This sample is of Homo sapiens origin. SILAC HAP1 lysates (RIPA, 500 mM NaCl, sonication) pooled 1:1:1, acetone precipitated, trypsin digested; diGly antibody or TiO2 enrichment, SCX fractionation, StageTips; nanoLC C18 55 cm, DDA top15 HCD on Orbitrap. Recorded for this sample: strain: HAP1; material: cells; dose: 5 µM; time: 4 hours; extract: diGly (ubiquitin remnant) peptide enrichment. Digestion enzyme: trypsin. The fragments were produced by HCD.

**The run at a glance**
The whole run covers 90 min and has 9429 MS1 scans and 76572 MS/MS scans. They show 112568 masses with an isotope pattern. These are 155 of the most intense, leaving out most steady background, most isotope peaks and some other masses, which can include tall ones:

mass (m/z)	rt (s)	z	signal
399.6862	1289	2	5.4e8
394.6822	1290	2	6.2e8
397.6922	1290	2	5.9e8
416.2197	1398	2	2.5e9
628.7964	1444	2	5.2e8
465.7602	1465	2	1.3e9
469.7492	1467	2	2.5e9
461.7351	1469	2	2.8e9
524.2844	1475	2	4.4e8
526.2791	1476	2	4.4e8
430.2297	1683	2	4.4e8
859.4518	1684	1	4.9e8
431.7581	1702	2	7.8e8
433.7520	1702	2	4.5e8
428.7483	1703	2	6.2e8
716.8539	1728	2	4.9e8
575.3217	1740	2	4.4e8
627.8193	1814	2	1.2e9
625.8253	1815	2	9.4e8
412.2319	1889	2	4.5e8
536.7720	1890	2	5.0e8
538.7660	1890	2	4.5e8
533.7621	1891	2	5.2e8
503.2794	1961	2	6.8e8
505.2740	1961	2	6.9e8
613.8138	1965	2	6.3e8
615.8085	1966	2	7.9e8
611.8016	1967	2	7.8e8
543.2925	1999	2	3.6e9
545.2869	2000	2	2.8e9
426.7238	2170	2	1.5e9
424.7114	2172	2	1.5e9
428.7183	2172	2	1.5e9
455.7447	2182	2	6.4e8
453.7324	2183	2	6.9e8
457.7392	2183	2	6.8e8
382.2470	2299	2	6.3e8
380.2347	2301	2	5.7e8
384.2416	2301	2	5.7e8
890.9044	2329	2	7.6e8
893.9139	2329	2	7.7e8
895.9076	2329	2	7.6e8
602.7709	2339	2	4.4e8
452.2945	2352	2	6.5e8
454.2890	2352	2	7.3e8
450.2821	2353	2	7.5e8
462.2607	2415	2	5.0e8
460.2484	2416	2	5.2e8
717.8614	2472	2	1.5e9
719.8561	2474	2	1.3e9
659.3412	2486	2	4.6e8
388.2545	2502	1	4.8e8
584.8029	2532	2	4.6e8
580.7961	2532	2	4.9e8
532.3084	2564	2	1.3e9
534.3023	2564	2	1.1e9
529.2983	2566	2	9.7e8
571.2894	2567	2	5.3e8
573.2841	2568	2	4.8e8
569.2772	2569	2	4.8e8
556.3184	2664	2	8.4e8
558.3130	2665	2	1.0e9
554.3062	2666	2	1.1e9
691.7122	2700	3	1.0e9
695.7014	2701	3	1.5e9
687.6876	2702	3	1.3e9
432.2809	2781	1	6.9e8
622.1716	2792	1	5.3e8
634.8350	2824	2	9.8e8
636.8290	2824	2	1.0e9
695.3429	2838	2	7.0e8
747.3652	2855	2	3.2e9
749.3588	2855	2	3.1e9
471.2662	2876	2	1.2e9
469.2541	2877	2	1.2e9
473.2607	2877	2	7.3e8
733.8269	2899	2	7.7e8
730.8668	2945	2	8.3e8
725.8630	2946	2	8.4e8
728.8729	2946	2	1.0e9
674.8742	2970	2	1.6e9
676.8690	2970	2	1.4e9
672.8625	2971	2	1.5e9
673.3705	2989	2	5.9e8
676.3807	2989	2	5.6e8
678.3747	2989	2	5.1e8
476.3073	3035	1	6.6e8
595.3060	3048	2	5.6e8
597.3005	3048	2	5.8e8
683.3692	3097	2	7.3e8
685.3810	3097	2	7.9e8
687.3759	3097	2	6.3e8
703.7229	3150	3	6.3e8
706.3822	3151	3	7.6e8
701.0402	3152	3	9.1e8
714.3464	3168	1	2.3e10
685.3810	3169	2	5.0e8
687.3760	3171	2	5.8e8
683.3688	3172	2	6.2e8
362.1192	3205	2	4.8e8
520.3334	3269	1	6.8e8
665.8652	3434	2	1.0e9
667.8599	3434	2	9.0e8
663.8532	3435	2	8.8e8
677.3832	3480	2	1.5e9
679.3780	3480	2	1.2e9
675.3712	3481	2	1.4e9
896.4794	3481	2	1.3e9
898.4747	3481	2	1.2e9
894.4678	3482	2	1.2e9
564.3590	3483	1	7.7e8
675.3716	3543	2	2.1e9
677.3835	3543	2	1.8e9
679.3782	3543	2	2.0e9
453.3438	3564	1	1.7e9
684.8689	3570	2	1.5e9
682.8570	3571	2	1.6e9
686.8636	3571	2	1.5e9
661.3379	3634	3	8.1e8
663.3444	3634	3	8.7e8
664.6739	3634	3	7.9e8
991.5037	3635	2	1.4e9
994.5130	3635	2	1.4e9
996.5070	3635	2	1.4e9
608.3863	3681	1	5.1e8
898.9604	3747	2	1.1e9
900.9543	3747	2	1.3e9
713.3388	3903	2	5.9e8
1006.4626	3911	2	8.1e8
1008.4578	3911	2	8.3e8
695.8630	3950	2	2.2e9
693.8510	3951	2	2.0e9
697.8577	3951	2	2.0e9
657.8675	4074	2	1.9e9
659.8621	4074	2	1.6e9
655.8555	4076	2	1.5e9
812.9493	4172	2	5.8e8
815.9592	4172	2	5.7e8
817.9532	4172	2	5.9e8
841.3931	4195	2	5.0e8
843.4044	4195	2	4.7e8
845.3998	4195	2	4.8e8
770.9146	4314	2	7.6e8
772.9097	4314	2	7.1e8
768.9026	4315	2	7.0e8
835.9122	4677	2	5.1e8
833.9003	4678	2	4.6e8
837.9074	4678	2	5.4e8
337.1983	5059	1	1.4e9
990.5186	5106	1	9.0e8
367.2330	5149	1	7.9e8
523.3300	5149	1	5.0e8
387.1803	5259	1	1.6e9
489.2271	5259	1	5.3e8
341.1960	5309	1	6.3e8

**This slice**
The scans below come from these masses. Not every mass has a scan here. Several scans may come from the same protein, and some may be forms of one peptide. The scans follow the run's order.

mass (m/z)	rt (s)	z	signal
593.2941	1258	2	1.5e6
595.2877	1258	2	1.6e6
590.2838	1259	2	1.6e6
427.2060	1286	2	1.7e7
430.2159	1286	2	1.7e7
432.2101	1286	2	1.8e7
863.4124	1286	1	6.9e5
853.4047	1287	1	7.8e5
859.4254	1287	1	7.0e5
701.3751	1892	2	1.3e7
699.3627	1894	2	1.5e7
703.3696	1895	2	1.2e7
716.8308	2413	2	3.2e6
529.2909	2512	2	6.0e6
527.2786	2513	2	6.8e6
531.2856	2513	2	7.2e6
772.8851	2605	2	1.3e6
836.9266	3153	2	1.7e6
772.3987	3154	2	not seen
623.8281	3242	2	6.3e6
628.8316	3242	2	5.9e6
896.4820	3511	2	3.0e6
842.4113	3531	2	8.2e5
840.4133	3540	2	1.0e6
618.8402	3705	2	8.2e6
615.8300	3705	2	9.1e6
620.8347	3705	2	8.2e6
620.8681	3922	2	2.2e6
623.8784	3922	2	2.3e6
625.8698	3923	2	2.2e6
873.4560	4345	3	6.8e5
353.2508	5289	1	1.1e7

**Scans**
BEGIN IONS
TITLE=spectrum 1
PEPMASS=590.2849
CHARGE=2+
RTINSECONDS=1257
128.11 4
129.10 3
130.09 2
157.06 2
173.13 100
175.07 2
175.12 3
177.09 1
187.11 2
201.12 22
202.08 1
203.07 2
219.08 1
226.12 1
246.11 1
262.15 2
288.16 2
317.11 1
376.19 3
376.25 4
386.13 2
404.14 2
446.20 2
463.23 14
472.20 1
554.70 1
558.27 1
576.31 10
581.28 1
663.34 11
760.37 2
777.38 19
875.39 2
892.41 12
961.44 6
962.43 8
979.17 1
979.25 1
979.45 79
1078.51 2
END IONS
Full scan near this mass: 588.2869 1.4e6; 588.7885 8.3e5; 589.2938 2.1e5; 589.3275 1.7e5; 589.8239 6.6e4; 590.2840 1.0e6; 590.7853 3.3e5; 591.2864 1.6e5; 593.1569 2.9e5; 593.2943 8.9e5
Peak assignments:
m/z 173.13: a2
m/z 175.07: internal SD-CO
m/z 175.12: y1
m/z 187.11: internal VS
m/z 201.12: b2
m/z 202.08: internal NS
m/z 203.07: internal SD
m/z 262.15: y2
m/z 288.16: b3
m/z 376.19: y3
m/z 404.14: internal SDNS
m/z 463.23: y4
m/z 576.31: y5
m/z 581.28: p-H2O++
m/z 663.34: y6
m/z 777.38: y7
m/z 875.39: y8-NH3
m/z 892.41: y8
m/z 961.44: y9-H2O
m/z 962.43: y9-NH3
m/z 979.45: y9
m/z 1078.51: y10
Candidate: TVSDNSLSNSR
Reliability: 99%
Protein: Formin-binding protein 1 (FNBP1, Q96RU3)

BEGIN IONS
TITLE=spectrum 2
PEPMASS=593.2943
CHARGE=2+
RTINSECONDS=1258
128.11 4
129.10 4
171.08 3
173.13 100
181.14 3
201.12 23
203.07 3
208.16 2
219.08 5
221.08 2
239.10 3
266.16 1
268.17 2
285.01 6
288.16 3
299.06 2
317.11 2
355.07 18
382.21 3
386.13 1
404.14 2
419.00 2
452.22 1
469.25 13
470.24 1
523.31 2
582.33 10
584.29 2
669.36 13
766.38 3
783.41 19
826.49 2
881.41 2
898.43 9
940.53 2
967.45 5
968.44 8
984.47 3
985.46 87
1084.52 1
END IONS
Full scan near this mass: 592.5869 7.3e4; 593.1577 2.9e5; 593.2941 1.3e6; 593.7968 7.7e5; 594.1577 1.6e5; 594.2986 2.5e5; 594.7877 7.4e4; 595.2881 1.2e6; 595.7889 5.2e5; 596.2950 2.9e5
Relative to scan 1, the neutral mass is about 6.02 Da heavier. Shared peaks include scan 1's b2 and b3. Moved by the same mass: scan 1's y1 to 181.14, y2 to 268.17, y3 to 382.21, y4 to 469.25, y5 to 582.33.
Peak assignments:
m/z 173.13: a2
m/z 181.14: y1
m/z 201.12: b2
m/z 203.07: internal SD
m/z 268.17: y2
m/z 288.16: b3
m/z 317.11: internal SDN
m/z 382.21: y3
m/z 404.14: internal SDNS
m/z 452.22: y4-NH3
m/z 469.25: y4
m/z 582.33: y5
m/z 584.29: p-H2O++
m/z 669.36: y6
m/z 766.38: y7-NH3
m/z 783.41: y7
m/z 881.41: y8-NH3
m/z 898.43: y8
m/z 967.45: y9-H2O
m/z 968.44: y9-NH3
m/z 985.46: y9
Candidate: TVSDNSLSNSR(+6.02)
Reliability: 99%
Protein: Formin-binding protein 1 (FNBP1, Q96RU3)

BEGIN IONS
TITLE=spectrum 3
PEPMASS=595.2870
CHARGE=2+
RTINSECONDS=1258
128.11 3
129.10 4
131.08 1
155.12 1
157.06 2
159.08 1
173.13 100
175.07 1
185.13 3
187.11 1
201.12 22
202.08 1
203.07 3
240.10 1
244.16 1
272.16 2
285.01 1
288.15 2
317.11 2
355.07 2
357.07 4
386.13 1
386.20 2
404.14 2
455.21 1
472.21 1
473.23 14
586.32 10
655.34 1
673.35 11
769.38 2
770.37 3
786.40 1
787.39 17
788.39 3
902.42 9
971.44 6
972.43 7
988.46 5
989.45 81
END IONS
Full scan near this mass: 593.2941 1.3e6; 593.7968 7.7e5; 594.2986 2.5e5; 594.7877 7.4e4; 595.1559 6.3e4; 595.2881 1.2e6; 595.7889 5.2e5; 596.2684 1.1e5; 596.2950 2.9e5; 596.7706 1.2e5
Against scan 1, the neutral mass is about 10.00 Da heavier. Recurring here: that scan's b2 and b3. Moved by the same mass: that scan's y1 to 185.13, y2 to 272.16, y3 to 386.20, y4 to 473.23, y5 to 586.32.
Peak assignments:
m/z 173.13: a2
m/z 175.07: internal SD-CO
m/z 185.13: y1
m/z 187.11: internal VS
m/z 201.12: b2
m/z 202.08: internal NS
m/z 203.07: internal SD
m/z 272.16: y2
m/z 288.15: b3
m/z 317.11: internal SDN
m/z 386.20: y3
m/z 404.14: internal SDNS
m/z 473.23: y4
m/z 586.32: y5
m/z 655.34: y6-H2O
m/z 673.35: y6
m/z 769.38: y7-H2O
m/z 770.37: y7-NH3
m/z 787.39: y7
m/z 902.42: y8
m/z 971.44: y9-H2O
m/z 972.43: y9-NH3
m/z 989.45: y9
Candidate: TVSDNSLSNSR(+10.01)
Reliability: 99%
Protein: Formin-binding protein 1 (FNBP1, Q96RU3)

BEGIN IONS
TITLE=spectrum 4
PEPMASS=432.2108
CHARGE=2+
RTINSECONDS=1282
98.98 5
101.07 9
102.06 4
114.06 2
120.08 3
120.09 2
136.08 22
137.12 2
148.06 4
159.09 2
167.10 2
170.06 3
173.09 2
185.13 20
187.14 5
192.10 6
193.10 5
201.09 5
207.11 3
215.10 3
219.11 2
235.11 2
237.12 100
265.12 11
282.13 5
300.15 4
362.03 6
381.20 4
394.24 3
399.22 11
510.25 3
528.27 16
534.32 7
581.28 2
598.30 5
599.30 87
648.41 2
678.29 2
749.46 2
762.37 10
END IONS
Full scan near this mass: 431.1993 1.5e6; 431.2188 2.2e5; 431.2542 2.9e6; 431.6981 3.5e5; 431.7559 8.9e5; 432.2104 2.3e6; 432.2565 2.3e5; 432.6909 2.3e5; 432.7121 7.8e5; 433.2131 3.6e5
Peak assignments:
m/z 102.06: E immonium
m/z 136.08: Y immonium
m/z 173.09: internal AE-CO
m/z 185.13: y1
m/z 201.09: internal AE
m/z 207.11: internal YA-CO
m/z 215.10: internal VD
m/z 235.11: internal YA
m/z 237.12: a2
m/z 265.12: b2
m/z 300.15: y2
m/z 399.22: y3
m/z 510.25: y4-H2O
m/z 528.27: y4
m/z 599.30: y5
m/z 762.37: y6
Candidate: TYAEVDR(+10.01)
Reliability: 99%
Protein: Formin-binding protein 1 (FNBP1, Q96RU3)

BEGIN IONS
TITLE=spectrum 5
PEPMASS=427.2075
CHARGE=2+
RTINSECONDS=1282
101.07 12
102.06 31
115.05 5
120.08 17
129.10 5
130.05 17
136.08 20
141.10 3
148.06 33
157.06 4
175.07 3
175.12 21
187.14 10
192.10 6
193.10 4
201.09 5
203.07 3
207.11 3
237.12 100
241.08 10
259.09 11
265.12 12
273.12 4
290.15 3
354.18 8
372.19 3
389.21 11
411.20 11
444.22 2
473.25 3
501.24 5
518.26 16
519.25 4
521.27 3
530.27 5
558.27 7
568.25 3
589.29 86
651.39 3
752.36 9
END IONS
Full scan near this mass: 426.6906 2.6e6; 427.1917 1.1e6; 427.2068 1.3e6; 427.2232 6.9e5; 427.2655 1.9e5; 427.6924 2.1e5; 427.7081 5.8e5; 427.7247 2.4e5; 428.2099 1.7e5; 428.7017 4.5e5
Relative to scan 4, this peptide measures about 10.01 Da lighter. Recurring here: scan 4's b2. Moved by the same mass: that scan's y1 to 175.12, y2 to 290.15, y3 to 389.21, y4 to 518.26, y5 to 589.29.
Peak assignments:
m/z 102.06: E immonium
m/z 136.08: Y immonium
m/z 175.12: y1
m/z 201.09: internal AE
m/z 237.12: a2
m/z 265.12: b2
m/z 273.12: y2-NH3
m/z 290.15: y2
m/z 372.19: y3-NH3
m/z 389.21: y3
m/z 518.26: y4
m/z 589.29: y5
m/z 752.36: y6
Candidate: TYAEVDR
Reliability: 99%
Protein: Formin-binding protein 1 (FNBP1, Q96RU3)

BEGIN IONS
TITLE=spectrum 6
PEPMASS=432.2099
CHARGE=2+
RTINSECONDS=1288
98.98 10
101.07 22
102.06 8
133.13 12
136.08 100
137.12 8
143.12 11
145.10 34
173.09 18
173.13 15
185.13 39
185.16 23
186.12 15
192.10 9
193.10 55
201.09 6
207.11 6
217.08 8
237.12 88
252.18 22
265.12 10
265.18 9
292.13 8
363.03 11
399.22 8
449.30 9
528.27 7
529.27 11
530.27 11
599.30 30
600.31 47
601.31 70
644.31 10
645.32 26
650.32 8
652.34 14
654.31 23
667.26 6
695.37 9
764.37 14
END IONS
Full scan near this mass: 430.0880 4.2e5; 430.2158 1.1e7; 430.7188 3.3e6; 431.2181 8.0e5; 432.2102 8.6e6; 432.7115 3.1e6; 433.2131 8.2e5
Same precursor as scan 4 and at about the same time. Shared peaks include scan 4's b2, y1, y3, y4 and y5.
Peak assignments:
m/z 102.06: E immonium
m/z 136.08: Y immonium
m/z 185.13: y1
m/z 237.12: a2
m/z 265.12: b2
m/z 399.22: y3
m/z 528.27: y4
m/z 599.30: y5
Candidate: TYAEVDR(+10.01)
Reliability: 70%
Protein: Formin-binding protein 1 (FNBP1, Q96RU3), if the peptide is right

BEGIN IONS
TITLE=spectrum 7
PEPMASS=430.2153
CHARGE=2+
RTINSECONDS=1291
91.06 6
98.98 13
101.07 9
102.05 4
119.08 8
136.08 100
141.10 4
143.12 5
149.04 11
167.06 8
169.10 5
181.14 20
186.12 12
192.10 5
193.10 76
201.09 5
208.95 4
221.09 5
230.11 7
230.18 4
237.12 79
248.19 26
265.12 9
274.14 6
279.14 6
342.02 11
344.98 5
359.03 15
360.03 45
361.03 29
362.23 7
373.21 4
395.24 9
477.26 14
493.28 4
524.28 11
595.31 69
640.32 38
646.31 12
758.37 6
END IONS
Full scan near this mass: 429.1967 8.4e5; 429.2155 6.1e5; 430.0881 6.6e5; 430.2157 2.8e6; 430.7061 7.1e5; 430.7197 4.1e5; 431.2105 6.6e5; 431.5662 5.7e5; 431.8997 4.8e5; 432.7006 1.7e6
Against scan 5, this peptide measures about 6.02 Da heavier. Shared peaks include that scan's b2. Shifted by that mass: scan 5's y1 to 181.14, y3 to 395.24, y4 to 524.28, y5 to 595.31, y6 to 758.37.
Peak assignments:
m/z 102.05: E immonium
m/z 136.08: Y immonium
m/z 181.14: y1
m/z 201.09: internal AE
m/z 237.12: a2
m/z 265.12: b2
m/z 279.14: y2-NH3
m/z 395.24: y3
m/z 524.28: y4
m/z 595.31: y5
m/z 758.37: y6
Candidate: TYAEVDR(+6.02)
Reliability: 99%
Protein: Formin-binding protein 1 (FNBP1, Q96RU3)

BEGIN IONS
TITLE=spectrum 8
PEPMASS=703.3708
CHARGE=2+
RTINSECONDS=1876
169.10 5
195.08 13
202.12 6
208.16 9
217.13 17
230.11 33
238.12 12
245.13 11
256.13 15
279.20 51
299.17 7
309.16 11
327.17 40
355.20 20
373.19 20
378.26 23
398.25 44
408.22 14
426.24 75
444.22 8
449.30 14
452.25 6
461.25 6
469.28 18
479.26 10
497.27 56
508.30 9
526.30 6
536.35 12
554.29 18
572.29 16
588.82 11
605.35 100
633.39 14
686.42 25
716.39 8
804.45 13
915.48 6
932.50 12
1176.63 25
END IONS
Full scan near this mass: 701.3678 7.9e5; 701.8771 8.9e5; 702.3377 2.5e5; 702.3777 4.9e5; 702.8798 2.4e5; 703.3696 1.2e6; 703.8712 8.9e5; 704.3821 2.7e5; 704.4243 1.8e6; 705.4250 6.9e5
Peak assignments:
m/z 202.12: a2
m/z 230.11: b2
m/z 299.17: a3
m/z 309.16: b3-H2O
m/z 327.17: b3
m/z 373.19: internal QPF
m/z 444.22: internal PFQA
m/z 508.30: y4
m/z 588.82: y10++
m/z 605.35: y5
m/z 716.39: y6-NH3
m/z 804.45: y7
m/z 915.48: y8-NH3
m/z 932.50: y8
m/z 1176.63: y10
Candidate: TQPFQAQPPQQK(+8.01)
Reliability: 99%
Protein: Bromodomain adjacent to zinc finger domain protein 2A (BAZ2A, Q9UIF9)

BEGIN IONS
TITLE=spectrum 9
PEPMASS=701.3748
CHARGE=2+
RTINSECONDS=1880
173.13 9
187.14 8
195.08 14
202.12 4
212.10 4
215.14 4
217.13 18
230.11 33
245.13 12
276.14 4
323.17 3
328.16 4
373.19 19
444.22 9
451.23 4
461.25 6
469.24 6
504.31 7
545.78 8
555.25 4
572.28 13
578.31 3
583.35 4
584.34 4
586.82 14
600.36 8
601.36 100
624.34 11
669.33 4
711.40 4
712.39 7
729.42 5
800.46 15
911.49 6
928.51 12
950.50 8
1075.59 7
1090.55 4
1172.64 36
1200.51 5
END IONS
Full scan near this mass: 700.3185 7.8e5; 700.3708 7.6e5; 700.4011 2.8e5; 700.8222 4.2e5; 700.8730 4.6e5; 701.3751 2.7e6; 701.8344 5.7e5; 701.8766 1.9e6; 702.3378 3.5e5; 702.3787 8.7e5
Relative to scan 8, the neutral mass is about 3.99 Da lighter. The peaks in common include that scan's b2. Shifted by that mass: scan 8's y4 to 504.31, y5 to 601.36, y7 to 800.46, y8 to 928.51, y10 to 1172.64.
Peak assignments:
m/z 202.12: a2
m/z 212.10: b2-H2O
m/z 217.13: internal PF-CO
m/z 230.11: b2
m/z 245.13: internal PF
m/z 276.14: internal FQ
m/z 323.17: internal QPP
m/z 328.16: internal QAQ
m/z 373.19: internal QPF
m/z 444.22: internal PFQA
m/z 451.23: internal QPPQ
m/z 504.31: y4
m/z 572.28: internal PFQAQ
m/z 578.31: y10-NH3++
m/z 584.34: y5-NH3
m/z 586.82: y10++
m/z 601.36: y5
m/z 669.33: internal PFQAQP
m/z 712.39: y6-NH3
m/z 729.42: y6
m/z 800.46: y7
m/z 911.49: y8-NH3
m/z 928.51: y8
m/z 1075.59: y9
m/z 1172.64: y10
Candidate: TQPFQAQPPQQK(+4.03)
Reliability: 99%
Protein: Bromodomain adjacent to zinc finger domain protein 2A (BAZ2A, Q9UIF9)

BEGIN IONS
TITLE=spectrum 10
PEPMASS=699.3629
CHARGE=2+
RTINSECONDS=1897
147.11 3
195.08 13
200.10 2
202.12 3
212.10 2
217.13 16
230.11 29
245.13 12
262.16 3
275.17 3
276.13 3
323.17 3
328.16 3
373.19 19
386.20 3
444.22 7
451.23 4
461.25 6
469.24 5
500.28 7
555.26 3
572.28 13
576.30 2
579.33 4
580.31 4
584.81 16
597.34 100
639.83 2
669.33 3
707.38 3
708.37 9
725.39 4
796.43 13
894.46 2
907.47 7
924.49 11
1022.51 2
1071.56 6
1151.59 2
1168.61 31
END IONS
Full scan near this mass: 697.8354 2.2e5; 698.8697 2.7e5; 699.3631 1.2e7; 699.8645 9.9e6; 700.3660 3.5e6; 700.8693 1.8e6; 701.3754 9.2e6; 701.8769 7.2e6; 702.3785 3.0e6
Compared with scan 9, the neutral mass is about 4.02 Da lighter. Recurring here: scan 9's b2. Moved by the same mass: that scan's y4 to 500.28, y5 to 597.34, y6 to 725.39, y7 to 796.43, y8 to 924.49.
Peak assignments:
m/z 147.11: y1
m/z 200.10: internal QA
m/z 202.12: a2
m/z 212.10: b2-H2O
m/z 217.13: internal PF-CO
m/z 230.11: b2
m/z 245.13: internal PF
m/z 275.17: y2
m/z 276.13: internal FQ
m/z 323.17: internal QPP
m/z 328.16: internal QAQ
m/z 373.19: internal QPF
m/z 386.20: y3-NH3
m/z 444.22: internal PFQA
m/z 451.23: internal QPPQ
m/z 500.28: y4
m/z 572.28: internal PFQAQ
m/z 576.30: y10-NH3++
m/z 580.31: y5-NH3
m/z 584.81: y10++
m/z 597.34: y5
m/z 669.33: internal PFQAQP
m/z 708.37: y6-NH3
m/z 725.39: y6
m/z 796.43: y7
m/z 907.47: y8-NH3
m/z 924.49: y8
m/z 1071.56: y9
m/z 1151.59: y10-NH3
m/z 1168.61: y10
Candidate: TQPFQAQPPQQK
Reliability: 99%
Protein: Bromodomain adjacent to zinc finger domain protein 2A (BAZ2A, Q9UIF9)

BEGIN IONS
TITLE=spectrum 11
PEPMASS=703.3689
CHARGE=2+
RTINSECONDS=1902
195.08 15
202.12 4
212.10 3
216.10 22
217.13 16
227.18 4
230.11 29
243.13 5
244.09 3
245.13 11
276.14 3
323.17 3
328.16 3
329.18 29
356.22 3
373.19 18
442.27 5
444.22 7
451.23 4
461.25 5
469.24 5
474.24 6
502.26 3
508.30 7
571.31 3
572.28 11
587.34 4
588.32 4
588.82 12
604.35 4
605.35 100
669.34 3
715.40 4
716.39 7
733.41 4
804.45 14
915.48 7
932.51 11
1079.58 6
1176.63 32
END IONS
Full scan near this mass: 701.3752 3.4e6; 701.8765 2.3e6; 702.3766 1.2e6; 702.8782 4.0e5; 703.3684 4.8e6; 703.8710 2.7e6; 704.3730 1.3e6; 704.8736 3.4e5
The same precursor as scan 8 and at about the same time. Recurring here: scan 8's b2, y4, y5, y7, y8, y10 and y10++.
Peak assignments:
m/z 202.12: a2
m/z 212.10: b2-H2O
m/z 217.13: internal PF-CO
m/z 230.11: b2
m/z 245.13: internal PF
m/z 276.14: internal FQ
m/z 323.17: internal QPP
m/z 328.16: internal QAQ
m/z 373.19: internal QPF
m/z 444.22: internal PFQA
m/z 451.23: internal QPPQ
m/z 508.30: y4
m/z 572.28: internal PFQAQ
m/z 588.32: y5-NH3
m/z 588.82: y10++
m/z 605.35: y5
m/z 669.34: internal PFQAQP
m/z 716.39: y6-NH3
m/z 733.41: y6
m/z 804.45: y7
m/z 915.48: y8-NH3
m/z 932.51: y8
m/z 1079.58: y9
m/z 1176.63: y10
Candidate: TQPFQAQPPQQK(+8.01)
Reliability: 99%
Protein: Bromodomain adjacent to zinc finger domain protein 2A (BAZ2A, Q9UIF9)

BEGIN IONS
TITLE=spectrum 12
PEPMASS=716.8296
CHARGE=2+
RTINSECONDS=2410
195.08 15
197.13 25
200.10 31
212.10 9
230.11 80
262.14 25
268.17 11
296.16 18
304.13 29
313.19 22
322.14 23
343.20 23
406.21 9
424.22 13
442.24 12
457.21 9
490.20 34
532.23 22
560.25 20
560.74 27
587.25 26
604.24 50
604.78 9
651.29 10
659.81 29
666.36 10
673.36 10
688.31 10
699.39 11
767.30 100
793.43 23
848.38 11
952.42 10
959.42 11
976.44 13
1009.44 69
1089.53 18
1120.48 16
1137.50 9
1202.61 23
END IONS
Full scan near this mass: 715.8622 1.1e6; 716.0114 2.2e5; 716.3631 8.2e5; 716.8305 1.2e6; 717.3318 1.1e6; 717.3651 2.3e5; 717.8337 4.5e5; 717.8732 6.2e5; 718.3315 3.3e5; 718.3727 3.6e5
Peak assignments:
m/z 197.13: a2
m/z 200.10: internal AQ
m/z 262.14: y2
m/z 268.17: a3
m/z 296.16: b3
m/z 313.19: internal LAQ
m/z 406.21: b4-H2O
m/z 424.22: b4
m/z 442.24: internal AQK[+114.0429]
m/z 490.20: y3
m/z 560.25: y7-H2O++
m/z 560.74: y7-NH3++
m/z 604.24: y4
m/z 604.78: y8++
m/z 666.36: b5
m/z 767.30: y5
m/z 1009.44: y6
m/z 1120.48: y7-NH3
m/z 1137.50: y7
Candidate: [-17.0265]-QLAQK[+114.0429]YNC[+125.0477]DK
Reliability: 90%
Protein: Ubiquitin-ribosomal protein eL40 fusion protein (UBA52, P62987)

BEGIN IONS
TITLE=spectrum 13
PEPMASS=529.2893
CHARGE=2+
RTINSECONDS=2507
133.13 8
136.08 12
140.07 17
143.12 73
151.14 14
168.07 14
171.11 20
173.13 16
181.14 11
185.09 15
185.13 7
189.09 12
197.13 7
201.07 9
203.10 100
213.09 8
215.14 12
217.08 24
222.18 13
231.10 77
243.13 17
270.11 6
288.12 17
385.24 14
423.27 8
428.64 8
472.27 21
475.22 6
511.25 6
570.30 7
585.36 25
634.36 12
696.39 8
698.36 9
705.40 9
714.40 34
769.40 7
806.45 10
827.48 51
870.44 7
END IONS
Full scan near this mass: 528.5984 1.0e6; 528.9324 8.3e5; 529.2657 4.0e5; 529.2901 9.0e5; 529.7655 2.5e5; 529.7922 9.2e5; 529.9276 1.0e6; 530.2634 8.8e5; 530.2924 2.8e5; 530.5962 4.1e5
Peak assignments:
m/z 133.13: y1-H2O
m/z 136.08: Y immonium
m/z 151.14: y1
m/z 203.10: a2
m/z 213.09: b2-H2O
m/z 215.14: internal EI-CO
m/z 222.18: y2
m/z 231.10: b2
m/z 243.13: internal EI
m/z 385.24: y3
m/z 472.27: y4
m/z 585.36: y5
m/z 696.39: y6-H2O
m/z 714.40: y6
m/z 827.48: y7
Candidate: TEIELSYAK(+4.03)
Reliability: 99%
Protein: Formin-binding protein 1 (FNBP1, Q96RU3)

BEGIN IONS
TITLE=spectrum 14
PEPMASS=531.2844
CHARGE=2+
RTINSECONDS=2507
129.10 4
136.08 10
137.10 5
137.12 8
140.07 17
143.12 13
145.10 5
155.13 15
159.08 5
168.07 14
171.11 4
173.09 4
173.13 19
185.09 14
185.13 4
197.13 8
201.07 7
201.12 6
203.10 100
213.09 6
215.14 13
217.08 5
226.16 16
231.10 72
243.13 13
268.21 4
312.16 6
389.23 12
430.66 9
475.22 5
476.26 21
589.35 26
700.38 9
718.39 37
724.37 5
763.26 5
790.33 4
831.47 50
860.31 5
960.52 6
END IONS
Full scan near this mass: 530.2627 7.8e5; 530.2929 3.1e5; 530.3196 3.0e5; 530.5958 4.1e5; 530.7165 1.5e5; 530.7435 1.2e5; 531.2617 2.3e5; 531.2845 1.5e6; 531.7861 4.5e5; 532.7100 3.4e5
Relative to scan 13, the neutral mass is about 3.99 Da heavier. The peaks in common include scan 13's b2. Shifted by that mass: scan 13's y1 to 155.13, y2 to 226.16, y3 to 389.23, y4 to 476.26, y5 to 589.35.
Peak assignments:
m/z 136.08: Y immonium
m/z 137.12: y1-H2O
m/z 155.13: y1
m/z 173.13: internal LS-CO
m/z 201.12: internal LS
m/z 203.10: a2
m/z 213.09: b2-H2O
m/z 215.14: internal EI-CO
m/z 226.16: y2
m/z 231.10: b2
m/z 243.13: internal EI
m/z 389.23: y3
m/z 476.26: y4
m/z 589.35: y5
m/z 700.38: y6-H2O
m/z 718.39: y6
m/z 831.47: y7
m/z 960.52: y8
Candidate: TEIELSYAK(+8.01)
Reliability: 99%
Protein: Formin-binding protein 1 (FNBP1, Q96RU3)

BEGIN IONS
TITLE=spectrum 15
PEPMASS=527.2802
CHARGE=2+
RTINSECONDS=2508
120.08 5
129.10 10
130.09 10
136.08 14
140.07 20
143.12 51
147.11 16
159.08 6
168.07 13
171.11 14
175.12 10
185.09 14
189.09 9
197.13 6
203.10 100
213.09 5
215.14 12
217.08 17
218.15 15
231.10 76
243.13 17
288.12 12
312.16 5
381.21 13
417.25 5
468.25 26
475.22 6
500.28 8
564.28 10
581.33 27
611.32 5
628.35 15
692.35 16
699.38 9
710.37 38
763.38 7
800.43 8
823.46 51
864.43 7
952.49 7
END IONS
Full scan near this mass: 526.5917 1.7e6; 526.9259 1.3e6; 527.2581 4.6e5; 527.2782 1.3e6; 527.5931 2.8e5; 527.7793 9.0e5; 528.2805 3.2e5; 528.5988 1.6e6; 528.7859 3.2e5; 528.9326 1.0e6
Compared with scan 13, this peptide measures about 4.02 Da lighter. Shared peaks include scan 13's b2. Moved by the same mass: that scan's y2 to 218.15, y3 to 381.21, y4 to 468.25, y5 to 581.33, y6 to 710.37.
Peak assignments:
m/z 129.10: y1-H2O
m/z 130.09: y1-NH3
m/z 136.08: Y immonium
m/z 147.11: y1
m/z 203.10: a2
m/z 213.09: b2-H2O
m/z 215.14: internal EI-CO
m/z 218.15: y2
m/z 231.10: b2
m/z 243.13: internal EI
m/z 381.21: y3
m/z 468.25: y4
m/z 581.33: y5
m/z 710.37: y6
m/z 823.46: y7
m/z 952.49: y8
Candidate: TEIELSYAK
Reliability: 99%
Protein: Formin-binding protein 1 (FNBP1, Q96RU3)
Likely interfering peptide: GLSEAAGQTAQM(+15.99)LER/3 at m/z 526.59, with b2 171.11, y1 175.12, y3 417.25, y4 564.28, y6 763.38, y7 864.43

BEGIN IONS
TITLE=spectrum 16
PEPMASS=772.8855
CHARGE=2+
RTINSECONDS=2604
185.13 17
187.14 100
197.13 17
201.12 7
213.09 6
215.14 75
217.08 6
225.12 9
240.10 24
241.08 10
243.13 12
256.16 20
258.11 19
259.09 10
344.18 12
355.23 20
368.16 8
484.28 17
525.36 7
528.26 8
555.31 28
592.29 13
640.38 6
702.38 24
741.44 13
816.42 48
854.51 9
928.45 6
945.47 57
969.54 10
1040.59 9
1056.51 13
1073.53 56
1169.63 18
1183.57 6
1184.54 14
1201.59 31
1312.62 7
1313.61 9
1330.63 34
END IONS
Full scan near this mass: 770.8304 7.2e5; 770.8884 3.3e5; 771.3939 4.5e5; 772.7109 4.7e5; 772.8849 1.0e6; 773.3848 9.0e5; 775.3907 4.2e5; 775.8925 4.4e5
Peak assignments:
m/z 185.13: y1
m/z 187.14: a2
m/z 197.13: b2-H2O
m/z 215.14: b2
m/z 225.12: internal LE-H2O
m/z 240.10: internal EQ-H2O
m/z 243.13: internal LE
m/z 256.16: y2
m/z 258.11: internal EQ
m/z 344.18: b3
m/z 355.23: y3
m/z 484.28: y4
m/z 528.26: y9-H2O++
m/z 555.31: y5
m/z 592.29: y10-H2O++
m/z 702.38: y6
m/z 816.42: y7
m/z 928.45: y8-NH3
m/z 945.47: y8
m/z 1056.51: y9-NH3
m/z 1073.53: y9
m/z 1183.57: y10-H2O
m/z 1201.59: y10
m/z 1312.62: y11-H2O
m/z 1313.61: y11-NH3
m/z 1330.63: y11
Candidate: TLEQQENFAEVAR(+10.01)
Reliability: 99%
Protein: Ankyrin-2 (ANK2, Q01484)

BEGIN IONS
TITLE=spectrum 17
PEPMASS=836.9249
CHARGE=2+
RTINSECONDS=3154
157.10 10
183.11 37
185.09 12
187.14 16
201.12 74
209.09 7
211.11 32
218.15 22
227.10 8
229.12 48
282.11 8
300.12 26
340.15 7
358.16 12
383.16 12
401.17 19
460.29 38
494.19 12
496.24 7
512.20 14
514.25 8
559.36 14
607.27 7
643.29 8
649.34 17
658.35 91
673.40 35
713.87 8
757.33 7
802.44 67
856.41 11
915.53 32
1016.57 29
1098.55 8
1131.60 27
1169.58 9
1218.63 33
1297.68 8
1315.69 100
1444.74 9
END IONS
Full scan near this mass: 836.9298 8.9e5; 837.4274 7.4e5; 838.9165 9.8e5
Peak assignments:
m/z 157.10: internal PS-CO
m/z 185.09: internal PS
m/z 201.12: a2
m/z 209.09: internal EP-H2O
m/z 211.11: b2-H2O
m/z 218.15: y2
m/z 227.10: internal EP
m/z 229.12: b2
m/z 282.11: internal PSD-H2O
m/z 300.12: internal PSD
m/z 340.15: b3-H2O
m/z 358.16: b3
m/z 401.17: internal PSDT
m/z 460.29: y3
m/z 514.25: internal PSDTI
m/z 559.36: y4
m/z 643.29: internal PSDTIE
m/z 649.34: y11-H2O++
m/z 658.35: y11++
m/z 673.40: y5
m/z 713.87: y12-H2O++
m/z 802.44: y6
m/z 915.53: y7
m/z 1016.57: y8
m/z 1131.60: y9
m/z 1218.63: y10
m/z 1297.68: y11-H2O
m/z 1315.69: y11
m/z 1444.74: y12
Candidate: EVEPSDTIENVK(+114.04)AK
Reliability: 99%
Protein: Ubiquitin-ribosomal protein eL40 fusion protein (UBA52, P62987) (or a close relative)

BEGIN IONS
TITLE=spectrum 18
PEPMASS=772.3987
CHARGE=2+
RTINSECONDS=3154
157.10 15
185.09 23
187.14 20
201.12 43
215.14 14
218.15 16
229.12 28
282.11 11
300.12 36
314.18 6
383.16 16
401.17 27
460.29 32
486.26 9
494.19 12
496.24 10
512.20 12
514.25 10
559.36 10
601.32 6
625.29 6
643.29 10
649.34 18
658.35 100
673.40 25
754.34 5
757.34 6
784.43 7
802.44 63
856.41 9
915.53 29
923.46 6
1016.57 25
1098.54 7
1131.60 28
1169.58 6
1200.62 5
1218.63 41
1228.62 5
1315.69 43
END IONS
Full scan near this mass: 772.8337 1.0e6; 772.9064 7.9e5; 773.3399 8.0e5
Compared with scan 17, this peptide measures about 129.05 Da lighter. Recurring here: that scan's y5, y6, y7, y8, y9, y10, y11 and y11++.
Peak assignments:
m/z 157.10: internal PS-CO
m/z 185.09: internal PS
m/z 187.14: internal TI-CO
m/z 201.12: a2
m/z 215.14: internal TI
m/z 218.15: y2
m/z 229.12: b2
m/z 282.11: internal PSD-H2O
m/z 300.12: internal PSD
m/z 314.18: internal K(+114.04)A
m/z 401.17: internal PSDT
m/z 460.29: y3
m/z 514.25: internal PSDTI
m/z 559.36: y4
m/z 643.29: internal PSDTIE
m/z 649.34: y11-H2O++
m/z 658.35: y11++
m/z 673.40: y5
m/z 784.43: y6-H2O
m/z 802.44: y6
m/z 915.53: y7
m/z 1016.57: y8
m/z 1131.60: y9
m/z 1200.62: y10-H2O
m/z 1218.63: y10
m/z 1315.69: y11
Candidate: VEPSDTIENVK(+114.04)AK
Reliability: 95%
Protein: Ubiquitin-ribosomal protein eL40 fusion protein (UBA52, P62987) (or a close relative)

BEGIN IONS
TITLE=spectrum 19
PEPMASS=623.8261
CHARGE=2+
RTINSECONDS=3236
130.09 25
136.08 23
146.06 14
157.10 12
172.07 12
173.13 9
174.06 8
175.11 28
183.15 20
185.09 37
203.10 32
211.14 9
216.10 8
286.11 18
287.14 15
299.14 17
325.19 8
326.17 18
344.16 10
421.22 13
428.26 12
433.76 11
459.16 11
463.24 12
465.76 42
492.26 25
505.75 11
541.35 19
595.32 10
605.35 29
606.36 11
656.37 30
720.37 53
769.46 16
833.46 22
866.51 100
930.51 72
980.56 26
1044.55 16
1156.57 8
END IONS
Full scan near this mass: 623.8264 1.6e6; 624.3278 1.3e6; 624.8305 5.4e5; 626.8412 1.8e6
Peak assignments:
m/z 175.11: a2
m/z 183.15: internal PL-CO
m/z 185.09: b2-H2O
m/z 203.10: b2
m/z 211.14: internal PL
m/z 216.10: internal TN
m/z 299.14: b3-H2O
m/z 325.19: internal NPL
m/z 326.17: internal PLD
m/z 421.22: y3
m/z 428.26: y4-CH4SO
m/z 433.76: y8-CH4SO++
m/z 465.76: y8++
m/z 492.26: y4
m/z 541.35: y5-CH4SO
m/z 605.35: y5
m/z 656.37: y6-CH4SO
m/z 720.37: y6
m/z 769.46: y7-CH4SO
m/z 833.46: y7
m/z 866.51: y8-CH4SO
m/z 930.51: y8
m/z 980.56: y9-CH4SO
m/z 1044.55: y9
Candidate: TTNPLDLAVM(+15.99)R
Reliability: 99%
Protein: Bromodomain adjacent to zinc finger domain protein 2A (BAZ2A, Q9UIF9)

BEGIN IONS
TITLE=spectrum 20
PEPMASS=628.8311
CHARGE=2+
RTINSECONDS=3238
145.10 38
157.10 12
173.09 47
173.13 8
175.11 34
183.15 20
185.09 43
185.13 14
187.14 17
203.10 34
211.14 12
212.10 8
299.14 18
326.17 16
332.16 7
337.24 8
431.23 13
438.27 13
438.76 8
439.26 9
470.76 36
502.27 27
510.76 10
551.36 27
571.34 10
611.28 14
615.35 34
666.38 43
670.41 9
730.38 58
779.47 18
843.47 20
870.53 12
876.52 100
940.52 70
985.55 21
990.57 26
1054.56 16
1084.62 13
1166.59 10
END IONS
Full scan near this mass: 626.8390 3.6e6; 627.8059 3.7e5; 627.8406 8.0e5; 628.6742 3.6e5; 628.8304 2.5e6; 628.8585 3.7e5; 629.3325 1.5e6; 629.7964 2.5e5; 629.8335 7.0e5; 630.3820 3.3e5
Compared with scan 19, this peptide measures about 10.01 Da heavier. Shared peaks include scan 19's b2. Moved by the same mass: scan 19's y3 to 431.23, y4 to 502.27, y5 to 615.35, y6 to 730.38, y7 to 843.47.
Peak assignments:
m/z 175.11: a2
m/z 183.15: internal PL-CO
m/z 185.09: b2-H2O
m/z 185.13: y1
m/z 203.10: b2
m/z 211.14: internal PL
m/z 212.10: internal NP
m/z 299.14: b3-H2O
m/z 326.17: internal PLD
m/z 332.16: y2
m/z 431.23: y3
m/z 438.27: y4-CH4SO
m/z 438.76: y8-CH4SO++
m/z 439.26: y8-CH4SO++ iso1
m/z 470.76: y8++
m/z 502.27: y4
m/z 551.36: y5-CH4SO
m/z 615.35: y5
m/z 666.38: y6-CH4SO
m/z 730.38: y6
m/z 779.47: y7-CH4SO
m/z 843.47: y7
m/z 876.52: y8-CH4SO
m/z 940.52: y8
m/z 990.57: y9-CH4SO
m/z 1054.56: y9
Candidate: TTNPLDLAVM(+15.99)R(+10.01)
Reliability: 99%
Protein: Bromodomain adjacent to zinc finger domain protein 2A (BAZ2A, Q9UIF9)

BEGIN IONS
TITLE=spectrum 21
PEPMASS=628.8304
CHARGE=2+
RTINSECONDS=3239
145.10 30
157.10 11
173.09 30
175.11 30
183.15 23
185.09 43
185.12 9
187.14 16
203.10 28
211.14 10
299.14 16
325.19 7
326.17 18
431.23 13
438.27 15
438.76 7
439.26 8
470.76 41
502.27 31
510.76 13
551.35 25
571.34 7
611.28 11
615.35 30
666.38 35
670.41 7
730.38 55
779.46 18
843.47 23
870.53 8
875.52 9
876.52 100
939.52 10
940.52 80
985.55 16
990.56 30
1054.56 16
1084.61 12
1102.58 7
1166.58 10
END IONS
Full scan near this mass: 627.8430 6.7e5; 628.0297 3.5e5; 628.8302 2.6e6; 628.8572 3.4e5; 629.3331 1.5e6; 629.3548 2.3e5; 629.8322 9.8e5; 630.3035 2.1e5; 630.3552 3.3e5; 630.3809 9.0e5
The same precursor as scan 20 and at about the same time. Shared peaks include scan 20's y3, y4, y5, y6, y7, y8, y8++ and y9.
Peak assignments:
m/z 175.11: a2
m/z 183.15: internal PL-CO
m/z 185.09: b2-H2O
m/z 185.12: y1
m/z 203.10: b2
m/z 211.14: internal PL
m/z 299.14: b3-H2O
m/z 325.19: internal NPL
m/z 326.17: internal PLD
m/z 431.23: y3
m/z 438.27: y4-CH4SO
m/z 438.76: y8-CH4SO++
m/z 439.26: internal PLDL
m/z 470.76: y8++
m/z 502.27: y4
m/z 551.35: y5-CH4SO
m/z 615.35: y5
m/z 666.38: y6-CH4SO
m/z 730.38: y6
m/z 779.46: y7-CH4SO
m/z 843.47: y7
m/z 876.52: y8-CH4SO
m/z 940.52: y8
m/z 990.56: y9-CH4SO
m/z 1054.56: y9
Candidate: TTNPLDLAVM(+15.99)R(+10.01)
Reliability: 99%
Protein: Bromodomain adjacent to zinc finger domain protein 2A (BAZ2A, Q9UIF9)

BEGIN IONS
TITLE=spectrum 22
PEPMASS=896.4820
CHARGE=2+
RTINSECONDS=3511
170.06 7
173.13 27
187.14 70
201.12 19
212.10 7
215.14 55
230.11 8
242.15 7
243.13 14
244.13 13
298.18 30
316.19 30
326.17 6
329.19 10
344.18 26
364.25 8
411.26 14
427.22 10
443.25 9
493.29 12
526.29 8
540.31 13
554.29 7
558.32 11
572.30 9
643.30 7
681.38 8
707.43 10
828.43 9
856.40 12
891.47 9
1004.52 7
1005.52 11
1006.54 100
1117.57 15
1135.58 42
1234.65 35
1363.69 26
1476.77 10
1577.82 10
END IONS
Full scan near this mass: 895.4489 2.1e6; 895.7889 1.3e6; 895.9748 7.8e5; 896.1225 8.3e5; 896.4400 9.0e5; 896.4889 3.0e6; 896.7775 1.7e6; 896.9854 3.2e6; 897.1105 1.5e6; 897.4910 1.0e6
Peak assignments:
m/z 187.14: a2
m/z 215.14: b2
m/z 243.13: internal LE
m/z 298.18: b3-H2O
m/z 316.19: b3
m/z 326.17: internal VEP
m/z 344.18: internal TLE
m/z 364.25: y3
m/z 411.26: b4-H2O
m/z 443.25: internal TLEV
m/z 493.29: y4
m/z 540.31: b5-H2O
m/z 558.32: b5
m/z 643.30: internal PSDTIE
m/z 707.43: y6
m/z 891.47: y8-H2O
m/z 1006.54: y9
m/z 1117.57: y10-H2O
m/z 1135.58: y10
m/z 1234.65: y11
m/z 1363.69: y12
m/z 1476.77: y13
m/z 1577.82: y14
Candidate: TITLEVEPSDTIENVK(+4.03)
Reliability: 99%
Protein: Ubiquitin-ribosomal protein eL40 fusion protein (UBA52, P62987) (or a close relative)

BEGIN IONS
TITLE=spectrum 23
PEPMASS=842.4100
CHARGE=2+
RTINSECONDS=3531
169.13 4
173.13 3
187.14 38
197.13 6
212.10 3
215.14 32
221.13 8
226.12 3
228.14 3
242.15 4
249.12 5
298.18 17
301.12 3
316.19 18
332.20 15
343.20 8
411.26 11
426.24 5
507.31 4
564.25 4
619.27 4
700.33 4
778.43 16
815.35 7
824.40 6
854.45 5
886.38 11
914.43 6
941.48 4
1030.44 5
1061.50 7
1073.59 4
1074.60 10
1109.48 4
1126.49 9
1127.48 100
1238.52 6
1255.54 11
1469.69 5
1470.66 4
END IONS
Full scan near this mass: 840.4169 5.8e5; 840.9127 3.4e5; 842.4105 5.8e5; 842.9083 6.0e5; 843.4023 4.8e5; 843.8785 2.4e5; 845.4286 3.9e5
Peak assignments:
m/z 187.14: a2
m/z 197.13: b2-H2O
m/z 215.14: b2
m/z 226.12: internal QP
m/z 242.15: internal LQ
m/z 298.18: b3-H2O
m/z 316.19: b3
m/z 332.20: y2
m/z 343.20: internal TLQ
m/z 411.26: b4-H2O
m/z 564.25: y9++
m/z 619.27: y10-H2O++
m/z 886.38: y6
m/z 1109.48: y9-H2O
m/z 1127.48: y9
m/z 1238.52: y10-NH3
m/z 1255.54: y10
Candidate: TITLQPGSPC[+125.0477]NDFR[+10.0083]
Reliability: 90%
Protein: Disintegrin and metalloproteinase domain-containing protein 10 (ADAM10, O14672)

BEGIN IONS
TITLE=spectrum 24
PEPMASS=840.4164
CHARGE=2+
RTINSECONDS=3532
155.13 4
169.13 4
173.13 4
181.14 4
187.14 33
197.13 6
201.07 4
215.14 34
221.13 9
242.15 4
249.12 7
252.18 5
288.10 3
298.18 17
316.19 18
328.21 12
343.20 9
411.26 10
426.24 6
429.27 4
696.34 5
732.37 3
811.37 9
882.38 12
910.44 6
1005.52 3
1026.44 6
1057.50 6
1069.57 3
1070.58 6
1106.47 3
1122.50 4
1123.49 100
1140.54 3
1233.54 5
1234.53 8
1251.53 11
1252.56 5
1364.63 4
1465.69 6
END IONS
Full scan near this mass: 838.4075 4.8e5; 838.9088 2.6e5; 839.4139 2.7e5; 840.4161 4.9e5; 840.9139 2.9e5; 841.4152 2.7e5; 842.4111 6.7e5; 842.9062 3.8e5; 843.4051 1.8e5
Relative to scan 23, this peptide measures about 3.99 Da lighter. Shared peaks include that scan's b2 and b3. Moved by the same mass: that scan's y2 to 328.21, y6 to 882.38, y9 to 1123.49, y10 to 1251.53.
Peak assignments:
m/z 181.14: y1
m/z 187.14: a2
m/z 197.13: b2-H2O
m/z 215.14: b2
m/z 242.15: internal LQ
m/z 298.18: b3-H2O
m/z 316.19: b3
m/z 328.21: y2
m/z 343.20: internal TLQ
m/z 411.26: b4-H2O
m/z 429.27: b4
m/z 882.38: y6
m/z 1026.44: y8
m/z 1106.47: y9-NH3
m/z 1123.49: y9
m/z 1233.54: y10-H2O
m/z 1234.53: y10-NH3
m/z 1251.53: y10
m/z 1364.63: y11
m/z 1465.69: y12
Candidate: TITLQPGSPC[+125.0477]NDFR[+6.0201]
Reliability: 90%
Protein: Disintegrin and metalloproteinase domain-containing protein 10 (ADAM10, O14672)

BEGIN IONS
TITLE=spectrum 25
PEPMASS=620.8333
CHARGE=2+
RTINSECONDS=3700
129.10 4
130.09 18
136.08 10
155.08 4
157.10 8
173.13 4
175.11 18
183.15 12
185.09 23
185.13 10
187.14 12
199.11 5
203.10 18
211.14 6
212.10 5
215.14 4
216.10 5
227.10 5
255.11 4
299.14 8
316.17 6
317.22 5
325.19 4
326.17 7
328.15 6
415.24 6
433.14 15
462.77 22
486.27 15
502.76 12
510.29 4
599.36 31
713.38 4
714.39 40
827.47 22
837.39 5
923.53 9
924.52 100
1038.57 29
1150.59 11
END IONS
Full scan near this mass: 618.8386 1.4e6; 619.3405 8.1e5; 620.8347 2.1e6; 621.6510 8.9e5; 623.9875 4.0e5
Against scan 21, the neutral mass is about 15.99 Da lighter. Recurring here: that scan's b2 and y1. Moved by the same mass: scan 21's y3 to 415.24, y4 to 486.27, y5 to 599.36, y6 to 714.39, y7 to 827.47.
Peak assignments:
m/z 175.11: a2
m/z 183.15: internal PL-CO
m/z 185.09: b2-H2O
m/z 185.13: y1
m/z 203.10: b2
m/z 211.14: internal PL
m/z 212.10: internal NP
m/z 216.10: internal TN
m/z 299.14: b3-H2O
m/z 316.17: y2
m/z 325.19: internal NPL
m/z 326.17: internal PLD
m/z 415.24: y3
m/z 462.77: y8++
m/z 486.27: y4
m/z 599.36: y5
m/z 714.39: y6
m/z 827.47: y7
m/z 924.52: y8
m/z 1038.57: y9
Candidate: TTNPLDLAVMR(+10.01)
Reliability: 99%
Protein: Bromodomain adjacent to zinc finger domain protein 2A (BAZ2A, Q9UIF9)

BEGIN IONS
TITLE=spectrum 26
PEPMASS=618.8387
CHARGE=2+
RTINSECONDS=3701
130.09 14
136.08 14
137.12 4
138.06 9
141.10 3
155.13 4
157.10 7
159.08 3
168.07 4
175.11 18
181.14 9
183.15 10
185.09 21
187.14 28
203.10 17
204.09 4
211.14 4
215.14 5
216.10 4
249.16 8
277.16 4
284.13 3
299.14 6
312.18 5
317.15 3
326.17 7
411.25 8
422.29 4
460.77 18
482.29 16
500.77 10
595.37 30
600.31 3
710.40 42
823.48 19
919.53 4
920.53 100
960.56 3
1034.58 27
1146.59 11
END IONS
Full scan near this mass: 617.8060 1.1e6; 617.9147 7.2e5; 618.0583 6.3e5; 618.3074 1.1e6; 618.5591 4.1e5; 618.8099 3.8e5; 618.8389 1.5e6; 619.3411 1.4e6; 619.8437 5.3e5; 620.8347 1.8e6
Relative to scan 25, this peptide measures about 3.99 Da lighter. Shared peaks include scan 25's b2. Shifted by that mass: scan 25's y1 to 181.14, y2 to 312.18, y3 to 411.25, y4 to 482.29, y5 to 595.37.
Peak assignments:
m/z 175.11: a2
m/z 181.14: y1
m/z 183.15: internal PL-CO
m/z 185.09: b2-H2O
m/z 203.10: b2
m/z 211.14: internal PL
m/z 216.10: internal TN
m/z 299.14: b3-H2O
m/z 312.18: y2
m/z 317.15: b3
m/z 326.17: internal PLD
m/z 411.25: y3
m/z 460.77: y8++
m/z 482.29: y4
m/z 595.37: y5
m/z 710.40: y6
m/z 823.48: y7
m/z 920.53: y8
m/z 1034.58: y9
Candidate: TTNPLDLAVMR(+6.02)
Reliability: 99%
Protein: Bromodomain adjacent to zinc finger domain protein 2A (BAZ2A, Q9UIF9)

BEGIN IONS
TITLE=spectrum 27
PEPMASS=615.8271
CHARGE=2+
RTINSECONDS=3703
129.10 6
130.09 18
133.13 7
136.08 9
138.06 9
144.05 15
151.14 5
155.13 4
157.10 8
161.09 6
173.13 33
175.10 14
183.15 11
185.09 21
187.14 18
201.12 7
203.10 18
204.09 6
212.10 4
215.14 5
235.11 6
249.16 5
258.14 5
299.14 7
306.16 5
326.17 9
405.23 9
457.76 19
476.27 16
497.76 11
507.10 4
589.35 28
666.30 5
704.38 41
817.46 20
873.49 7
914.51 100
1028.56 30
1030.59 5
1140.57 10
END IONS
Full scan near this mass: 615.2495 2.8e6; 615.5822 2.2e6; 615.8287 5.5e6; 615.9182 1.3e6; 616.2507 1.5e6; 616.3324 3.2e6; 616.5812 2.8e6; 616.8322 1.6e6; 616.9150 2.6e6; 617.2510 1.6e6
Against scan 26, the neutral mass is about 6.02 Da lighter. The peaks in common include scan 26's b2. Moved by the same mass: scan 26's y2 to 306.16, y3 to 405.23, y4 to 476.27, y5 to 589.35, y6 to 704.38.
Peak assignments:
m/z 185.09: b2-H2O
m/z 203.10: b2
m/z 212.10: internal NP
m/z 299.14: b3-H2O
m/z 306.16: y2
m/z 326.17: internal PLD
m/z 405.23: y3
m/z 457.76: y8++
m/z 476.27: y4
m/z 589.35: y5
m/z 704.38: y6
m/z 817.46: y7
m/z 914.51: y8
m/z 1028.56: y9
Candidate: TTNPLDLAVMR
Reliability: 99%
Protein: Bromodomain adjacent to zinc finger domain protein 2A (BAZ2A, Q9UIF9)

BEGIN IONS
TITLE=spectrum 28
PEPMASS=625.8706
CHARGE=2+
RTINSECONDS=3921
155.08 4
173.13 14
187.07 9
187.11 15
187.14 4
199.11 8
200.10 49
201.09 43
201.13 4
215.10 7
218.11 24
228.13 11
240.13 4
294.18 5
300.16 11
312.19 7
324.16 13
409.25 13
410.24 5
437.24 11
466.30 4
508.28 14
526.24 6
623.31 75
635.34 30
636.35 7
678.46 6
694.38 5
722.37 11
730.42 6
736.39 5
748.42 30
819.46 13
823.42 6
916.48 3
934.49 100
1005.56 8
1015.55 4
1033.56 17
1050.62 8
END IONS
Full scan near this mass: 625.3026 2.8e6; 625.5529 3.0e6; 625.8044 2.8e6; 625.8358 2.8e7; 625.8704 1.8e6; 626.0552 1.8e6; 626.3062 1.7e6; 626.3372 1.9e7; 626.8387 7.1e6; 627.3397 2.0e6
Peak assignments: no ion series assigned
Candidate: no reliable match

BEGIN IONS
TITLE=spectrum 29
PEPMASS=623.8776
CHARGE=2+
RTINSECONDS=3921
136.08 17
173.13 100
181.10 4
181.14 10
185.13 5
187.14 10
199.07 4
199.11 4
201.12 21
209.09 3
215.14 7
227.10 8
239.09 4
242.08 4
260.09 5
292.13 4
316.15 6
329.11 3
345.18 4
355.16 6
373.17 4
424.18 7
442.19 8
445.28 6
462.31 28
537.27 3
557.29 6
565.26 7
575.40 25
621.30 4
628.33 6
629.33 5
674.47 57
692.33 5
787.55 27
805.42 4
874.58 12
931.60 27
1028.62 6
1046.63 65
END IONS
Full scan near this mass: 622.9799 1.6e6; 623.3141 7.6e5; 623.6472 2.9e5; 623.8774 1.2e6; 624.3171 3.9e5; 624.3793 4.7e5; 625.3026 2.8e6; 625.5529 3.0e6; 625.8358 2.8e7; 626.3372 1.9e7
Peak assignments:
m/z 173.13: a2
m/z 181.14: y1
m/z 185.13: internal LA
m/z 201.12: b2
m/z 242.08: internal DGS-H2O
m/z 260.09: internal DGS
m/z 316.15: b3
m/z 355.16: b4-H2O
m/z 373.17: b4
m/z 442.19: b5-H2O
m/z 445.28: y4-NH3
m/z 462.31: y4
m/z 575.40: y5
m/z 674.47: y6
m/z 787.55: y7
m/z 874.58: y8
m/z 931.60: y9
m/z 1028.62: y10-H2O
m/z 1046.63: y10
Candidate: SIDGSIVLPLAR(+6.02)
Reliability: 99%
Protein: Endoplasmic reticulum transmembrane helix translocase (ATP13A1, Q9HD20)

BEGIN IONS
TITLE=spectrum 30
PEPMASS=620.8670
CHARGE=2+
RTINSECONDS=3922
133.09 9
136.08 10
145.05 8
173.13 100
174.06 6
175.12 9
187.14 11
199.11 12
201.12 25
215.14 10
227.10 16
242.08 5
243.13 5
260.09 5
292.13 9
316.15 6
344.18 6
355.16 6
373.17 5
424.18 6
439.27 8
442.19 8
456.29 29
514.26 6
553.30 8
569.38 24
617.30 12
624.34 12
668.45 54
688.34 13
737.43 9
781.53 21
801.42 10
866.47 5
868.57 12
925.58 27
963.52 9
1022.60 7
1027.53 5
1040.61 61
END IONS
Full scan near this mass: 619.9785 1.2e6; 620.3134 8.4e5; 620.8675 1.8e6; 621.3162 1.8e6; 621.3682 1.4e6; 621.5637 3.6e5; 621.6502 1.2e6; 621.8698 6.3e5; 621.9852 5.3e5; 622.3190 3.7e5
Against scan 29, this peptide measures about 6.02 Da lighter. Recurring here: scan 29's b2, b3 and b4. Moved by the same mass: that scan's y1 to 175.12, y4 to 456.29, y5 to 569.38, y6 to 668.45, y7 to 781.53.
Peak assignments:
m/z 173.13: a2
m/z 175.12: y1
m/z 201.12: b2
m/z 242.08: internal DGS-H2O
m/z 260.09: internal DGS
m/z 316.15: b3
m/z 355.16: b4-H2O
m/z 373.17: b4
m/z 439.27: y4-NH3
m/z 442.19: b5-H2O
m/z 456.29: y4
m/z 569.38: y5
m/z 668.45: y6
m/z 781.53: y7
m/z 868.57: y8
m/z 925.58: y9
m/z 1022.60: y10-H2O
m/z 1040.61: y10
Candidate: SIDGSIVLPLAR
Reliability: 99%
Protein: Endoplasmic reticulum transmembrane helix translocase (ATP13A1, Q9HD20)

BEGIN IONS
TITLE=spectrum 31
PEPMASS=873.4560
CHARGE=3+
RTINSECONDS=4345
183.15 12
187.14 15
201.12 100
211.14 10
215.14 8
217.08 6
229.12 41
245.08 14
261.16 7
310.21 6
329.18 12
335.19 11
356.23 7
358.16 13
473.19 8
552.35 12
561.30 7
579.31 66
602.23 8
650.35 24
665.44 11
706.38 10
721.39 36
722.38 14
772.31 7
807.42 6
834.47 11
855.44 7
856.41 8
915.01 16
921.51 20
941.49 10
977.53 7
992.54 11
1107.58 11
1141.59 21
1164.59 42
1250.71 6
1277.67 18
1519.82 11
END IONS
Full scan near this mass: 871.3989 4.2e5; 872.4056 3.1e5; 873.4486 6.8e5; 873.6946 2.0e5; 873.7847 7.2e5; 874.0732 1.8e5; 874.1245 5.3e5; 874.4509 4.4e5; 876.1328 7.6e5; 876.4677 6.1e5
Peak assignments:
m/z 183.15: internal PI-CO
m/z 201.12: a2
m/z 211.14: internal PI
m/z 217.08: internal ES
m/z 229.12: b2
m/z 245.08: internal ED
m/z 310.21: internal PIV
m/z 335.19: y3
m/z 356.23: internal K(+114.04)L
m/z 358.16: b3
m/z 473.19: b4
m/z 552.35: internal PIVK(+114.04)
m/z 561.30: y5-H2O
m/z 579.31: y5
m/z 602.23: b5
m/z 650.35: y6
m/z 665.44: internal PIVK(+114.04)L
m/z 721.39: y7
m/z 834.47: y8
m/z 915.01: y17++
m/z 921.51: y9
m/z 992.54: y10
m/z 1107.58: y11
m/z 1164.59: y12
m/z 1277.67: y13
m/z 1519.82: y14
Candidate: DLEDESTPIVK(+114.04)LGDASIAAPFTSK
Reliability: 90%
Protein: Endoplasmic reticulum transmembrane helix translocase (ATP13A1, Q9HD20)

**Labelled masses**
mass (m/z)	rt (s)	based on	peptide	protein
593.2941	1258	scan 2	TVSDNSLSNSR(+6.02)	FNBP1
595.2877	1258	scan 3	TVSDNSLSNSR(+10.01)	FNBP1
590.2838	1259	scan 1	TVSDNSLSNSR	FNBP1
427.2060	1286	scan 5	TYAEVDR	FNBP1
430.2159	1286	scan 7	TYAEVDR(+6.02)	FNBP1
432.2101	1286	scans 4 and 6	TYAEVDR(+10.01)	FNBP1
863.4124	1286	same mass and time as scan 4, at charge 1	TYAEVDR(+10.01)	FNBP1
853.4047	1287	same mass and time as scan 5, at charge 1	TYAEVDR	FNBP1
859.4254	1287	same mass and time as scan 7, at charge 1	TYAEVDR(+6.02)	FNBP1
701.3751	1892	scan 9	TQPFQAQPPQQK(+4.03)	BAZ2A
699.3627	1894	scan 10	TQPFQAQPPQQK	BAZ2A
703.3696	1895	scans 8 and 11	TQPFQAQPPQQK(+8.01)	BAZ2A
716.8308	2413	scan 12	[-17.0265]-QLAQK[+114.0429]YNC[+125.0477]DK	UBA52
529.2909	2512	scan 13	TEIELSYAK(+4.03)	FNBP1
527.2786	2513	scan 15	TEIELSYAK	FNBP1
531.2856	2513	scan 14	TEIELSYAK(+8.01)	FNBP1
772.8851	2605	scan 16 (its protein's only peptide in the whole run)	TLEQQENFAEVAR(+10.01)	ANK2 (rests on one peptide)
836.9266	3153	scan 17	EVEPSDTIENVK(+114.04)AK	UBA52 (or a close relative)
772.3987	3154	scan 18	VEPSDTIENVK(+114.04)AK	UBA52 (or a close relative)
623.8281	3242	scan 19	TTNPLDLAVM(+15.99)R	BAZ2A
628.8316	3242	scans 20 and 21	TTNPLDLAVM(+15.99)R(+10.01)	BAZ2A
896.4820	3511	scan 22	TITLEVEPSDTIENVK(+4.03)	UBA52 (or a close relative)
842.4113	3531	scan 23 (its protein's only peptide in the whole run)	TITLQPGSPC[+125.0477]NDFR[+10.0083]	ADAM10 (rests on one peptide)
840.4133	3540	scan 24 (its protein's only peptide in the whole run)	TITLQPGSPC[+125.0477]NDFR[+6.0201]	ADAM10 (rests on one peptide)
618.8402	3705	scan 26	TTNPLDLAVMR(+6.02)	BAZ2A
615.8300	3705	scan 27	TTNPLDLAVMR	BAZ2A
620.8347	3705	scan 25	TTNPLDLAVMR(+10.01)	BAZ2A
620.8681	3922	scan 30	SIDGSIVLPLAR	ATP13A1
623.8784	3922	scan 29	SIDGSIVLPLAR(+6.02)	ATP13A1
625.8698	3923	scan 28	unassigned	-
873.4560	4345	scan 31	DLEDESTPIVK(+114.04)LGDASIAAPFTSK	ATP13A1
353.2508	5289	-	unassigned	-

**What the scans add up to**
- Scans 1, 2, 3, 4, 5, 7, 13, 14 and 15: 3 peptides of Formin-binding protein 1 (FNBP1, Q96RU3). These scans cover residues 36-44, 233-239 and 294-304 of its 617 residues. Scan 6 may belong here too.
- Scans 8, 9, 10, 11, 19, 20, 21, 25, 26 and 27: 2 peptides of Bromodomain adjacent to zinc finger domain protein 2A (BAZ2A, Q9UIF9). These scans cover residues 960-971 and 1579-1589 of its 1905 residues.
- Scans 12, 17, 18 and 22: 4 peptides of Ubiquitin-ribosomal protein eL40 fusion protein (UBA52, P62987). These scans cover residues 12-29 and 84-93 of its 128 residues. 3 of the peptides could also come from a close relative.
- Scans 29, 30 and 31: 2 peptides of Endoplasmic reticulum transmembrane helix translocase (ATP13A1, Q9HD20). These scans cover residues 786-797 and 940-963 of its 1204 residues.